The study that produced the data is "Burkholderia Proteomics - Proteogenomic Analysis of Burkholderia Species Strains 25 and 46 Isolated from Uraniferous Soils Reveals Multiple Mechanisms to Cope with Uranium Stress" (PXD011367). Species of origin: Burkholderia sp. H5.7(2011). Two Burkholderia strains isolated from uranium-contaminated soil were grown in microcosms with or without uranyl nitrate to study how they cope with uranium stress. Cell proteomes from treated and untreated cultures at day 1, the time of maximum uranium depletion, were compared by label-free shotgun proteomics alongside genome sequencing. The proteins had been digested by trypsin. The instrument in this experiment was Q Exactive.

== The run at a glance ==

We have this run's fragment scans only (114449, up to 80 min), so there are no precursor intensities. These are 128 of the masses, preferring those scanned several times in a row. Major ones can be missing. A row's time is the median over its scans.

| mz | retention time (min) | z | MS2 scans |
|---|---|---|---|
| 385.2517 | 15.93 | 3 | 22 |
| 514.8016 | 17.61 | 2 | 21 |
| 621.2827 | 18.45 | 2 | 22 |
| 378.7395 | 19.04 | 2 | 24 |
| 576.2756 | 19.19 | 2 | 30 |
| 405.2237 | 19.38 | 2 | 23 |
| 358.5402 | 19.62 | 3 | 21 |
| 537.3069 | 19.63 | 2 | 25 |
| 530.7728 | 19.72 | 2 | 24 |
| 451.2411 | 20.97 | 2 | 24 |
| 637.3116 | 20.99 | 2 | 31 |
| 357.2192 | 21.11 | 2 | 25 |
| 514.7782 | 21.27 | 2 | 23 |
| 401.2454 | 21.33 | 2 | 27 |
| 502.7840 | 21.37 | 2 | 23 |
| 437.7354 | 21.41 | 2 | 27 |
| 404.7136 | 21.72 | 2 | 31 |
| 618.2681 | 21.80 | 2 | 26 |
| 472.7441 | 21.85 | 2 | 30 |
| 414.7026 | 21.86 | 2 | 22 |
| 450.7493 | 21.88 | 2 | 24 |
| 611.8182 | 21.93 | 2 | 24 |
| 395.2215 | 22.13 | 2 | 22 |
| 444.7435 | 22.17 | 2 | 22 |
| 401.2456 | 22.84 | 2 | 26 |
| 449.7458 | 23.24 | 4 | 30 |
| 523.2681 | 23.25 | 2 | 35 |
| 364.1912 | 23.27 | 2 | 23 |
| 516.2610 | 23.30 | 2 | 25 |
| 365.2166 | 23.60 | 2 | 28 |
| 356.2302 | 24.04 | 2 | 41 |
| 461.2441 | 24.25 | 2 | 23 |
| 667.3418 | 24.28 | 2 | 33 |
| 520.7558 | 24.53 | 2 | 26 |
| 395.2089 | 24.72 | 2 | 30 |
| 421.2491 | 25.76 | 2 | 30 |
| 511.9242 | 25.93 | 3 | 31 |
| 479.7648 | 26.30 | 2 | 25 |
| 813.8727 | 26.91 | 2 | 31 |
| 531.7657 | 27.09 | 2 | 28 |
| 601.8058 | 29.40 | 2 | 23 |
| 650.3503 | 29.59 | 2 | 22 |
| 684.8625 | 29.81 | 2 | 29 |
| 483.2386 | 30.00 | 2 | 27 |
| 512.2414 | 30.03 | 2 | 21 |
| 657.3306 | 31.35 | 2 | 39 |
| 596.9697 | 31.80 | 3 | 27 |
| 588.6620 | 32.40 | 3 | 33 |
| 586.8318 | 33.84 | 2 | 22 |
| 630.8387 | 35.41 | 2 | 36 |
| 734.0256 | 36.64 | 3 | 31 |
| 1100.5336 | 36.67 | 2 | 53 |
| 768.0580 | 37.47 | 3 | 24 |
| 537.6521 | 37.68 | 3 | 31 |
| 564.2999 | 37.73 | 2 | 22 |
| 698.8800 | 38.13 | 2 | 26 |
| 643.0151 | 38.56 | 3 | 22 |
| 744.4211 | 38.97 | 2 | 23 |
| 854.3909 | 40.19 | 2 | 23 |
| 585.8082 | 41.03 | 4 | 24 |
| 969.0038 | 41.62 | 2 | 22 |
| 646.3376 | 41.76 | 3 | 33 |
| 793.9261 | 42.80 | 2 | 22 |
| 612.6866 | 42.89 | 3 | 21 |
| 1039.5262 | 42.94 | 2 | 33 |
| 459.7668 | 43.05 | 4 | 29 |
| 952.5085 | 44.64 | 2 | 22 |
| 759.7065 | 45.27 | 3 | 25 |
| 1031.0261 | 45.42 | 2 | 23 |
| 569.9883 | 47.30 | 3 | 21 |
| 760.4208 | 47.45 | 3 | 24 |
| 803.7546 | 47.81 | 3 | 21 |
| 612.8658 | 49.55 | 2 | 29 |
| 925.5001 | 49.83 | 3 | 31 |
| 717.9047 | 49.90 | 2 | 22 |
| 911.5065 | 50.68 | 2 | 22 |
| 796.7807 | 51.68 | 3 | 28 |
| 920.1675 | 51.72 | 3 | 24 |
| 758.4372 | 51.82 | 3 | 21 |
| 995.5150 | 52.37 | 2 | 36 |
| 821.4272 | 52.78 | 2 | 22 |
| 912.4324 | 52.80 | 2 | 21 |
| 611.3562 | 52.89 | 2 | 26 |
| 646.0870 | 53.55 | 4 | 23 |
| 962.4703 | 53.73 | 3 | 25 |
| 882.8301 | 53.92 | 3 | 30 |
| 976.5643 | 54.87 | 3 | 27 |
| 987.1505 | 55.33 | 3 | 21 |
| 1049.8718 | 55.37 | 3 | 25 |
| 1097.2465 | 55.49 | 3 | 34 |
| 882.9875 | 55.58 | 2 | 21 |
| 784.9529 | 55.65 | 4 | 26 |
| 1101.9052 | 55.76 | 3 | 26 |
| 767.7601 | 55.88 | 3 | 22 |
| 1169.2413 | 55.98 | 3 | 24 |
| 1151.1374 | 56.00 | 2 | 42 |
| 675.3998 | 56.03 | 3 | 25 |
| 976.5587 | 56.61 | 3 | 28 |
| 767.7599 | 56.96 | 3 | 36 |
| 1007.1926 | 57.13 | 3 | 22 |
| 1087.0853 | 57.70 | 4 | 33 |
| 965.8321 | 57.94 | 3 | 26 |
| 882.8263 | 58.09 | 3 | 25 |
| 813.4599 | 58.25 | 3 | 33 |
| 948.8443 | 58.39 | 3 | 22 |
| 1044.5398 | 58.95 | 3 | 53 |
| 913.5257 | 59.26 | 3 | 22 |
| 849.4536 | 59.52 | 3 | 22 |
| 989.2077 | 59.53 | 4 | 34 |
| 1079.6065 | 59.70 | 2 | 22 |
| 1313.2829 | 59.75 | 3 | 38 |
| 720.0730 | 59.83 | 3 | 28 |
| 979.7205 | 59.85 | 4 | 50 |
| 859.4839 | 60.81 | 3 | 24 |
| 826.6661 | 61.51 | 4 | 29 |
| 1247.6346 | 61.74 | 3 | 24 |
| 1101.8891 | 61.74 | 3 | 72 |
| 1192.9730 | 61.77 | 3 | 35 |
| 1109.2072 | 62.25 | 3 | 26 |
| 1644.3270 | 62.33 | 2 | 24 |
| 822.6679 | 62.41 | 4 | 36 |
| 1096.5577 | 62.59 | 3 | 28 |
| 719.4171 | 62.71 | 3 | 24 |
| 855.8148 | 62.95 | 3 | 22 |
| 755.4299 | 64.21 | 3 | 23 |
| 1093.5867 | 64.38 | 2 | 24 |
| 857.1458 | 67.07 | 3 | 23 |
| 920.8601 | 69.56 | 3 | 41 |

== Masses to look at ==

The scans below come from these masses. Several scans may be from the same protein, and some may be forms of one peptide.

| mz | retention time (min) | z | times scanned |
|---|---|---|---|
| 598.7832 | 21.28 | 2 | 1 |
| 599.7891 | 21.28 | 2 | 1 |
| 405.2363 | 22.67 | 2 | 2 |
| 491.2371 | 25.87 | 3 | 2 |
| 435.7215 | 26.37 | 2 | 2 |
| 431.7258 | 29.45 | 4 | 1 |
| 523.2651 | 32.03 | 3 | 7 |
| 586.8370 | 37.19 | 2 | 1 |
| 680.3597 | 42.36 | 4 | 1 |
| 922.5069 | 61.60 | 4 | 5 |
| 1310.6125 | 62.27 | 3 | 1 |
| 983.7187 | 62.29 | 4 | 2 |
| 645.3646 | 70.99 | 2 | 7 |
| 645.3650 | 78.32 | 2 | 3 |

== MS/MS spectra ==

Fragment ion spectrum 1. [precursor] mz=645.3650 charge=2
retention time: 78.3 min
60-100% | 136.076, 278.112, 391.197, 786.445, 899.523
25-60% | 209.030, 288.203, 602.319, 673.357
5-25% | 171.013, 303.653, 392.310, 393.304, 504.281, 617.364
Ions assigned: 391.197 = y3; 504.281 = y4; 617.364 = y5; 673.357 = b6; 786.445 = b7; 899.523 = b8
Shortlist:
* MKPTKSILSER (moderate)

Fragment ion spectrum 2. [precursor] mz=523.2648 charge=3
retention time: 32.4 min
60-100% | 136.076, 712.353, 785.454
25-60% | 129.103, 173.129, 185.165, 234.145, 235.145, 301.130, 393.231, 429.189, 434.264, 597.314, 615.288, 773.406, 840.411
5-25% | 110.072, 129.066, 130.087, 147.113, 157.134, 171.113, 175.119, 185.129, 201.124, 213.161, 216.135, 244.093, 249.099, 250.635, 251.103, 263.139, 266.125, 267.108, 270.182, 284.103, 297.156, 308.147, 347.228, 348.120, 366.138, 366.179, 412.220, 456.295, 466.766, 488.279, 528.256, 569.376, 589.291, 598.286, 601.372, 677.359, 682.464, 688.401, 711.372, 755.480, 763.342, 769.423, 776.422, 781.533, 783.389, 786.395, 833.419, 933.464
Ions assigned: 147.113 = y1; 234.145 = y2; 347.228 = y3; 434.264 = y4; 712.353 = y6; 783.389 = y7; 840.411 = y8; 301.130 = b2; 429.189 = b3; 528.256 = b4; 615.288 = b5; 308.147 = b5²⁺; 129.103 = y1-H2O; 130.087 = y1-NH3; 216.135 = y2-H2O; 129.066 = int. GA; 171.113 = int. LG; 173.129 = int. SL-CO; 201.124 = int. SL; 244.093 = int. GAD; 251.103 = int. YS; 266.125 = int. HQ; 110.072 = imm(H); 136.076 = imm(Y)
Shortlist:
* YHQVSLGADYSLSK (very strong)

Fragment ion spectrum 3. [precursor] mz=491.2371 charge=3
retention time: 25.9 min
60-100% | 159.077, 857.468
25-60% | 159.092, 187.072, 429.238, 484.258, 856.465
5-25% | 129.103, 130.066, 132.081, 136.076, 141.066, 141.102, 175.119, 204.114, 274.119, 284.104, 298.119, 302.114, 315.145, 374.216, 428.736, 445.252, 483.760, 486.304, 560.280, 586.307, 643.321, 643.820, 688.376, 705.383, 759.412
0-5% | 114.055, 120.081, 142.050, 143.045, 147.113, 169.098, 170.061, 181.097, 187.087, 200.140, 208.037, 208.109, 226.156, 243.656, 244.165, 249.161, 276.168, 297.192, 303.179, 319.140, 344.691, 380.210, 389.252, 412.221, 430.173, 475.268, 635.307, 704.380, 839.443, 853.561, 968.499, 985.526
Ions assigned: 175.119 = y1; 303.179 = y2; 374.216 = y3; 445.252 = y4; 560.280 = y5; 688.376 = y6; 344.691 = y6²⁺; 759.412 = y7; 380.210 = y7²⁺; 856.465 = y8; 428.736 = y8²⁺; 643.321 = y11²⁺; 187.072 = b2; 839.443 = y8-NH3; 483.760 = y9-H2O²⁺; 484.258 = y9-NH3²⁺; 159.077 = a2; 141.102 = int. PA-CO; 169.098 = int. PA; 200.140 = int. AK; 274.119 = int. DW-CO; 297.192 = int. PAK; 302.114 = int. DW; 315.145 = int. WQ; 412.221 = int. PAKD; 430.173 = int. DWQ; 159.092 = imm(W)
Shortlist:
* DADWQPAKDAAQR (very strong)

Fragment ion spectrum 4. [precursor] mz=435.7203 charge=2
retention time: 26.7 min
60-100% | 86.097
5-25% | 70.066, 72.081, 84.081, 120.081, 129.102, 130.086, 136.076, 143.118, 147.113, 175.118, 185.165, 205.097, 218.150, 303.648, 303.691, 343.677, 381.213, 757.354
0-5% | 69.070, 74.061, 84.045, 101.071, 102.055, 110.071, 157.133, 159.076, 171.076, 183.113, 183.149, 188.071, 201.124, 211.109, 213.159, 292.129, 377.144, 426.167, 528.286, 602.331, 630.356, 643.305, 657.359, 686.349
Ions assigned: 147.113 = y1; 218.150 = y2; 381.213 = y3; 528.286 = y4; 643.305 = y5; 757.354 = y6; 129.102 = y1-H2O; 130.086 = y1-NH3; 201.124 = y2-NH3; 211.109 = b2-NH3; 377.144 = int. NDF; 426.167 = int. DFY; 84.081 = imm(K-NH3); 86.097 = imm(L/I); 120.081 = imm(F); 136.076 = imm(Y)
Shortlist:
* INDFYAK (very strong)

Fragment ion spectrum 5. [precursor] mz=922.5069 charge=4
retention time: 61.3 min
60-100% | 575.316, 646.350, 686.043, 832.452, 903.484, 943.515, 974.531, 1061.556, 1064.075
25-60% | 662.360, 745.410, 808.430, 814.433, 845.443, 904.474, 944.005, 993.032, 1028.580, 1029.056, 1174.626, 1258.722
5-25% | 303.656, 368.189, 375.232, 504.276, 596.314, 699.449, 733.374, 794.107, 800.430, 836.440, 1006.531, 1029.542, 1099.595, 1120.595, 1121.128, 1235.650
Ions assigned: none made
Shortlist: no confident match

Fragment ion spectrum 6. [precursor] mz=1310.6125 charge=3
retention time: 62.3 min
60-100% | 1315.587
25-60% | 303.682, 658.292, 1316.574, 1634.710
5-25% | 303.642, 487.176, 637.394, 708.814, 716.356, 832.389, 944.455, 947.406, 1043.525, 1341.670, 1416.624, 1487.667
Ions assigned: 832.389 = y7; 947.406 = y8; 1315.587 = y12; 658.292 = y12²⁺; 1416.624 = y13; 708.814 = y13²⁺; 1487.667 = y14; 1634.710 = y15; 716.356 = b6; 944.455 = b8; 1043.525 = b9; 1341.670 = b12; 487.176 = b4-NH3
Shortlist:
* QYDPLVDLVQAVTADNYFGSVFATPGDVDNNDNSLR (strong)

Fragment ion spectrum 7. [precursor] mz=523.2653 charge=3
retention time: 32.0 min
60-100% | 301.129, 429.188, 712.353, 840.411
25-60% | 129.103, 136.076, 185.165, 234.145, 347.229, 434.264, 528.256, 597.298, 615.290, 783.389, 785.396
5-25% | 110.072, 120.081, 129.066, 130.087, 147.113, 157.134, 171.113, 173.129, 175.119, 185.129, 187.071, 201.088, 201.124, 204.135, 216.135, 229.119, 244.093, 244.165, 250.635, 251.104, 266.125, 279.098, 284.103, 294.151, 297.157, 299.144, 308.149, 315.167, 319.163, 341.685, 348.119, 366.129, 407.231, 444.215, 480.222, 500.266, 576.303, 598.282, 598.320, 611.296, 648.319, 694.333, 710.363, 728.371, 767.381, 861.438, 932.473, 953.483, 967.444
The same precursor as scan 2 and at about the same time. Shared peaks include that scan's b5²⁺, y1, y2, y3, y4, y6, y7 and y8.
Ions assigned: 147.113 = y1; 234.145 = y2; 347.229 = y3; 434.264 = y4; 712.353 = y6; 783.389 = y7; 840.411 = y8; 301.129 = b2; 429.188 = b3; 528.256 = b4; 615.290 = b5; 308.149 = b5²⁺; 728.371 = b6; 785.396 = b7; 129.103 = y1-H2O; 130.087 = y1-NH3; 216.135 = y2-H2O; 299.144 = b5-H2O²⁺; 710.363 = b6-H2O; 767.381 = b7-H2O; 500.266 = a4; 129.066 = int. GA; 171.113 = int. LG; 173.129 = int. SL-CO; 187.071 = int. AD; 201.124 = int. SL; 244.093 = int. GAD; 251.104 = int. YS; 266.125 = int. HQ; 279.098 = int. DY; 297.157 = int. QVS-H2O; 315.167 = int. QVS; 348.119 = int. DYS-H2O; 366.129 = int. DYS; 110.072 = imm(H); 136.076 = imm(Y)
Shortlist:
* YHQVSLGADYSLSK (very strong)

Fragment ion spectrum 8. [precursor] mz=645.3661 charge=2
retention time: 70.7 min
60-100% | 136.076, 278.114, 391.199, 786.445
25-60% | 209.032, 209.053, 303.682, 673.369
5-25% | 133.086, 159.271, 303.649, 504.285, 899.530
Ions assigned: 391.199 = y3; 504.285 = y4; 673.369 = b6; 786.445 = b7; 899.530 = b8
Shortlist:
* MKPTKSILSER (strong)

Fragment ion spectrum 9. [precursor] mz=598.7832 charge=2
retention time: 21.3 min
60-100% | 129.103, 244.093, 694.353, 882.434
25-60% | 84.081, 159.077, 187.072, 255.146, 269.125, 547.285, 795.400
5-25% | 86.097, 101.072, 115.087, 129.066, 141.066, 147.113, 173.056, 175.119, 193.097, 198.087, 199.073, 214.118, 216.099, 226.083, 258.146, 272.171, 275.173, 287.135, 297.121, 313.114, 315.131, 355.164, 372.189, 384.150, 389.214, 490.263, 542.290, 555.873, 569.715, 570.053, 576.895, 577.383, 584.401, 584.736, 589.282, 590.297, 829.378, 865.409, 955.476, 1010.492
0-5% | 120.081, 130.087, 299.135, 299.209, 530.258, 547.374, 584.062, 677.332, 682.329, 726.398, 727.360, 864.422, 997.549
Ions assigned: 147.113 = y1; 275.173 = y2; 389.214 = y3; 490.263 = y4; 547.285 = y5; 694.353 = y6; 795.400 = y7; 882.434 = y8; 1010.492 = y10; 187.072 = b2; 244.093 = b3; 315.131 = b4; 129.103 = y1-H2O; 130.087 = y1-NH3; 258.146 = y2-NH3; 372.189 = y3-NH3; 530.258 = y5-NH3; 677.332 = y6-NH3; 864.422 = y8-H2O; 865.409 = y8-NH3; 226.083 = b3-H2O; 297.121 = b4-H2O; 384.150 = b5-H2O; 159.077 = a2; 216.099 = a3; 287.135 = a4; 129.066 = int. GA; 173.056 = int. DG; 84.081 = imm(K-NH3); 101.072 = imm(Q); 120.081 = imm(F)
Shortlist:
* ADGASTFGTNQK (very strong)

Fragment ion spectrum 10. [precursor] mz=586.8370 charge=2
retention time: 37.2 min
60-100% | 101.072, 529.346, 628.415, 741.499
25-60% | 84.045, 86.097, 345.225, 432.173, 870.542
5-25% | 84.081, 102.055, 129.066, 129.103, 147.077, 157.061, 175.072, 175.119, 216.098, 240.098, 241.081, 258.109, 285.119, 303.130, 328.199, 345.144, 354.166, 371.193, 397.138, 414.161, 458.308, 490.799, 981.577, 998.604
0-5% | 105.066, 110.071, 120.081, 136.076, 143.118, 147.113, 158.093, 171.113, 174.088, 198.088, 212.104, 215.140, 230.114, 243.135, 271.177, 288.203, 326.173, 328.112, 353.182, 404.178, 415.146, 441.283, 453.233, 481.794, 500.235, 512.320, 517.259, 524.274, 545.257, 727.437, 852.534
Ions assigned: 175.119 = y1; 288.203 = y2; 345.225 = y3; 458.308 = y4; 529.346 = y5; 628.415 = y6; 741.499 = y7; 870.542 = y8; 998.604 = y9; 175.072 = b2; 303.130 = b3; 432.173 = b4; 545.257 = b5; 158.093 = y1-NH3; 271.177 = y2-NH3; 328.199 = y3-NH3; 441.283 = y4-NH3; 512.320 = y5-NH3; 852.534 = y8-H2O; 981.577 = y9-NH3; 490.799 = y9-H2O²⁺; 157.061 = b2-H2O; 285.119 = b3-H2O; 414.161 = b4-H2O; 415.146 = b4-NH3; 147.077 = a2; 404.178 = a4; 517.259 = a5; 143.118 = int. VA-CO; 171.113 = int. VA; 198.088 = int. SQ-H2O; 215.140 = int. EI-CO; 216.098 = int. SQ; 230.114 = int. QE-CO; 240.098 = int. QE-H2O; 243.135 = int. EI; 258.109 = int. QE; 353.182 = int. QEI-H2O; 371.193 = int. QEI; 84.045 = imm(E-H2O); 86.097 = imm(L/I); 101.072 = imm(Q); 102.055 = imm(E)
Shortlist:
* SSQEIVALGLR (moderate)
* SSQELVALGLR (very weak)
I/L variants: identical fragment masses.

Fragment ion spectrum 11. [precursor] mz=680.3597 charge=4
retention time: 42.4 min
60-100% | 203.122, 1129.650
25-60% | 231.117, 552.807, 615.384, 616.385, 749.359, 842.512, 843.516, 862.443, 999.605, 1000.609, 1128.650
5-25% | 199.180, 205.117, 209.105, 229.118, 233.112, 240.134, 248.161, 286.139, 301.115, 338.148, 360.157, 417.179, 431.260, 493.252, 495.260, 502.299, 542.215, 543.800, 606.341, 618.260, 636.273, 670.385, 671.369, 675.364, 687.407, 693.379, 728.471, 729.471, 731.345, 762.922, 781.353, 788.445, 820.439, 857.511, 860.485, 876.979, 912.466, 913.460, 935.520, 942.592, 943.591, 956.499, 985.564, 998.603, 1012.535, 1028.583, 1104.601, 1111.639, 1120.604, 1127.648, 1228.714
Ions assigned: 675.364 = y6; 788.445 = y7; 935.520 = y8; 956.499 = y19²⁺; 209.105 = b2; 493.252 = b5; 606.341 = b6; 693.379 = b7; 1104.601 = b12
Shortlist:
* HANIGISLPGSGENPAAPVFIDGEKVK via the M+1 peak (weak)
* HANIGISLPGSGEN(+0.98)PAAPVFIDGEKVK (very weak)
The extra dalton could be deamidation or an isotope peak.

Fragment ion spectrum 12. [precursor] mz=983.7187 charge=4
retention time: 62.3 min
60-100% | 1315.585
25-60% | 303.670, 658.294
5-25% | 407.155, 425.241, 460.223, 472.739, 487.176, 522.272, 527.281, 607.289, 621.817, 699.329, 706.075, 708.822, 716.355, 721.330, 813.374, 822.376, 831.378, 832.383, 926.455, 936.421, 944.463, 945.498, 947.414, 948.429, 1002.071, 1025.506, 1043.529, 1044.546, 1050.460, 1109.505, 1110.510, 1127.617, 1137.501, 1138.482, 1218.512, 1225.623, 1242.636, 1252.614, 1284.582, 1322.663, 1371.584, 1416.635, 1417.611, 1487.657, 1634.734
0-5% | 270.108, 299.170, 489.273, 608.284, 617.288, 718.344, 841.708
Ions assigned: 489.273 = y4; 718.344 = y6; 832.383 = y7; 947.414 = y8; 1218.512 = y11; 1315.585 = y12; 658.294 = y12²⁺; 1416.635 = y13; 708.822 = y13²⁺; 1487.657 = y14; 1634.734 = y15; 407.155 = b3; 617.288 = b5; 716.355 = b6; 831.378 = b7; 944.463 = b8; 1043.529 = b9; 1242.636 = b11; 1371.584 = y26-NH3²⁺; 487.176 = b4-NH3; 699.329 = b6-NH3; 813.374 = b7-H2O; 926.455 = b8-H2O; 1025.506 = b9-H2O; 1225.623 = b11-NH3; 270.108 = int. PGD; 299.170 = int. VQA
Shortlist:
* QYDPLVDLVQAVTADNYFGSVFATPGDVDNNDNSLR via the M+2 peak (weak)
* QYDPLVDLVQAVTADN(+0.98)YFGSVFATPGDVDNNDNSLR via the M+1 peak (weak)
The extra dalton could be deamidation or an isotope peak.

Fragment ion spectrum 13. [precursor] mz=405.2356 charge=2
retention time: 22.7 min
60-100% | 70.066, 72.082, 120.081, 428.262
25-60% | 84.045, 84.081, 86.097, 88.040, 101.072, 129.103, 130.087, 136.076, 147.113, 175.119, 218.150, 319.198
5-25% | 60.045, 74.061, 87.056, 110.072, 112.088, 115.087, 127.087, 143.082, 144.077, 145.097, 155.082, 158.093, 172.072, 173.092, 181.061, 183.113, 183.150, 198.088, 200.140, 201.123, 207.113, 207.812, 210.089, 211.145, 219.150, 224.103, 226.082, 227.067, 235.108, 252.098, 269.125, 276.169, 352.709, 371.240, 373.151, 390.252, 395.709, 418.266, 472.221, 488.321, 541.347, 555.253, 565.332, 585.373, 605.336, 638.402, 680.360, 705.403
Ions assigned: 175.119 = y1; 371.240 = y3; 428.262 = y4; 541.347 = y5; 638.402 = y6; 172.072 = b2; 269.125 = b3; 158.093 = y1-NH3; 252.098 = b3-NH3; 87.056 = a1; 144.077 = a2; 70.066 = imm(P); 72.082 = imm(V); 86.097 = imm(L/I); 112.088 = imm(R-NH3)
Shortlist:
* NGPIGPVR (moderate)

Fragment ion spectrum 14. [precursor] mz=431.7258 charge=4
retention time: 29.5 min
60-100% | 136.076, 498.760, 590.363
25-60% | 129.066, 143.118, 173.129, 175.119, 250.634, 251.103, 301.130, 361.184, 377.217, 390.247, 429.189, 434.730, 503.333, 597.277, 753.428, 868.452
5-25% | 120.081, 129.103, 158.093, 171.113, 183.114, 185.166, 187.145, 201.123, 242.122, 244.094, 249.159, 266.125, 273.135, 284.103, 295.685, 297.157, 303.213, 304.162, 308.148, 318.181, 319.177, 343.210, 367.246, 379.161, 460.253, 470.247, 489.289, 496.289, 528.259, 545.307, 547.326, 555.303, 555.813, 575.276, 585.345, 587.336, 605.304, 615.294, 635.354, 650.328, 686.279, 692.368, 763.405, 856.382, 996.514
Against scan 7, the neutral mass is about 156.10 Da heavier. Shared peaks include scan 7's b2, b3, b4, b5 and b5²⁺. Moved by the same mass: scan 7's y1 to 303.213 (y2 here), y2 to 390.247 (y3 here), y3 to 503.333 (y4 here), y4 to 590.363 (y5 here), y6 to 868.452 (y7 here).
Ions assigned: 175.119 = y1; 303.213 = y2; 390.247 = y3; 503.333 = y4; 590.363 = y5; 295.685 = y5²⁺; 753.428 = y6; 377.217 = y6²⁺; 868.452 = y7; 434.730 = y7²⁺; 470.247 = y8²⁺; 996.514 = y9; 498.760 = y9²⁺; 555.303 = y10²⁺; 301.130 = b2; 429.189 = b3; 528.259 = b4; 615.294 = b5; 308.148 = b5²⁺; 158.093 = y1-NH3; 597.277 = b5-H2O; 273.135 = a2; 129.066 = int. GA; 143.118 = int. LG-CO; 171.113 = int. LG; 173.129 = int. SL-CO; 183.114 = int. SL-H2O; 201.123 = int. SL; 244.094 = int. GAD; 251.103 = int. YS; 266.125 = int. HQ; 136.076 = imm(Y)
Shortlist:
* YHQVSLGADYSLSKR (very strong)

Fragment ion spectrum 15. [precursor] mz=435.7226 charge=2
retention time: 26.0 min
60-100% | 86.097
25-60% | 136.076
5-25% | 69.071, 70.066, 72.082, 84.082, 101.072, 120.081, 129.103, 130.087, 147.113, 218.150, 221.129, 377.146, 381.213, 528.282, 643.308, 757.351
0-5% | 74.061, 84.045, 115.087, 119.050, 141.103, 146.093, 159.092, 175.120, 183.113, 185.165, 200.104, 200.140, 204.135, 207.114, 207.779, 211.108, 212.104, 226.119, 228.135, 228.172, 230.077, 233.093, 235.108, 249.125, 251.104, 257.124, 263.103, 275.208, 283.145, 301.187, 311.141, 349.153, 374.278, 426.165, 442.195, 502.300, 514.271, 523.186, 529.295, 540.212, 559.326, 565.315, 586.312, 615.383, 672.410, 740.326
Same precursor as scan 4. Recurring here: scan 4's y1, y2, y3, y4, y5 and y6.
Ions assigned: 147.113 = y1; 218.150 = y2; 381.213 = y3; 528.282 = y4; 643.308 = y5; 757.351 = y6; 228.135 = b2; 129.103 = y1-H2O; 130.087 = y1-NH3; 740.326 = y6-NH3; 211.108 = b2-NH3; 200.140 = a2; 207.114 = int. YA-CO; 230.077 = int. ND; 235.108 = int. YA; 263.103 = int. DF; 283.145 = int. FY-CO; 311.141 = int. FY; 377.146 = int. NDF; 426.165 = int. DFY; 540.212 = int. NDFY; 84.082 = imm(K-NH3); 86.097 = imm(L/I); 120.081 = imm(F); 136.076 = imm(Y)
Shortlist:
* INDFYAK (very strong)

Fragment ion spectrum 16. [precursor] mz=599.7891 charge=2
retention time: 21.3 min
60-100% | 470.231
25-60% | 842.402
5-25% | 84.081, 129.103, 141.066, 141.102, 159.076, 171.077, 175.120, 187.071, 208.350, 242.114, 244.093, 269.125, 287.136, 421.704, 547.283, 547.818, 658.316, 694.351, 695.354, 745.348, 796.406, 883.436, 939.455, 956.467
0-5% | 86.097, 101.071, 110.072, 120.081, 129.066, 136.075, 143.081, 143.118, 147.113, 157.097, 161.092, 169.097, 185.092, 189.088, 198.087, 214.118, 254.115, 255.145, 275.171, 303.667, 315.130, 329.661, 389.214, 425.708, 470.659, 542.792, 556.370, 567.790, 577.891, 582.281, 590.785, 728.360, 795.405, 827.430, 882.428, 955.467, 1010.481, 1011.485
Ions assigned: 147.113 = y1; 275.171 = y2; 389.214 = y3; 547.283 = y5; 694.351 = y6; 795.405 = y7; 882.428 = y8; 1010.481 = y10; 187.071 = b2; 244.093 = b3; 315.130 = b4; 129.103 = y1-H2O; 159.076 = a2; 287.136 = a4; 84.081 = imm(K-NH3); 101.071 = imm(Q); 120.081 = imm(F); 695.354 = y6 M+1; 796.406 = y7 M+1; 883.436 = y8 M+1; 1011.485 = y10 M+1
Shortlist:
* ADGASTFGTNQK via the M+2 peak (strong)

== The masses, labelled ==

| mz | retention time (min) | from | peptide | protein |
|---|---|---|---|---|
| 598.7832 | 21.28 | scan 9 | ADGASTFGTNQK | Porin (A0AAE8N9Q4) |
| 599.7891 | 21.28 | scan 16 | ADGASTFGTNQK via the M+2 peak | Porin (A0AAE8N9Q4) |
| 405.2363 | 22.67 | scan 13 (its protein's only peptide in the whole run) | NGPIGPVR (uncertain) | Replicative DNA helicase (A0A2S8HZI5), if the peptide is right (rests on one peptide) |
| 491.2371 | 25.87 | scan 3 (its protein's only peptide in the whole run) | DADWQPAKDAAQR | Bacteriocin (A0A0J5WL10) (rests on one peptide) |
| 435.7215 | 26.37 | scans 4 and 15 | INDFYAK | ABC transporter permease (A0A117XX71) |
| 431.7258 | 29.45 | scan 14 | YHQVSLGADYSLSKR | Porin (A0AAE8N9Q4) |
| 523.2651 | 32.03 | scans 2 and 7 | YHQVSLGADYSLSK | Porin (A0AAE8N9Q4) |
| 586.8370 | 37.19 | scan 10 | SSQEIVALGLR (I or L uncertain) | Porin (A0AAE8N9Q4) |
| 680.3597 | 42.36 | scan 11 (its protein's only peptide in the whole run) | HANIGISLPGSGENPAAPVFIDGEKVK via the M+1 peak (only a guess) | ispG, if the peptide is right (rests on one peptide) |
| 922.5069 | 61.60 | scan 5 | not assigned | - |
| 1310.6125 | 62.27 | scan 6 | QYDPLVDLVQAVTADNYFGSVFATPGDVDNNDNSLR | Porin (A0AAE8N9Q4) |
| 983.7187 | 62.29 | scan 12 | QYDPLVDLVQAVTADNYFGSVFATPGDVDNNDNSLR via the M+2 peak (uncertain) | Porin (A0AAE8N9Q4) |
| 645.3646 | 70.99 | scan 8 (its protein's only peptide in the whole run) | MKPTKSILSER | Uncharacterized protein (A0AAX2REX0) (rests on one peptide) |
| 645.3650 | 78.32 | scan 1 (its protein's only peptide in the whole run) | MKPTKSILSER (uncertain) | Uncharacterized protein (A0AAX2REX0), if the peptide is right (rests on one peptide) |

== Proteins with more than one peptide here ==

- Scans 2, 6, 7, 9, 10, 12, 14 and 16: 5 peptides of Porin (NCTC10661_00250, A0AAE8N9Q4, Burkholderia cepacia). These scans cover residues 119-154, 278-289, 324-338 and 373-383 of its 386 residues.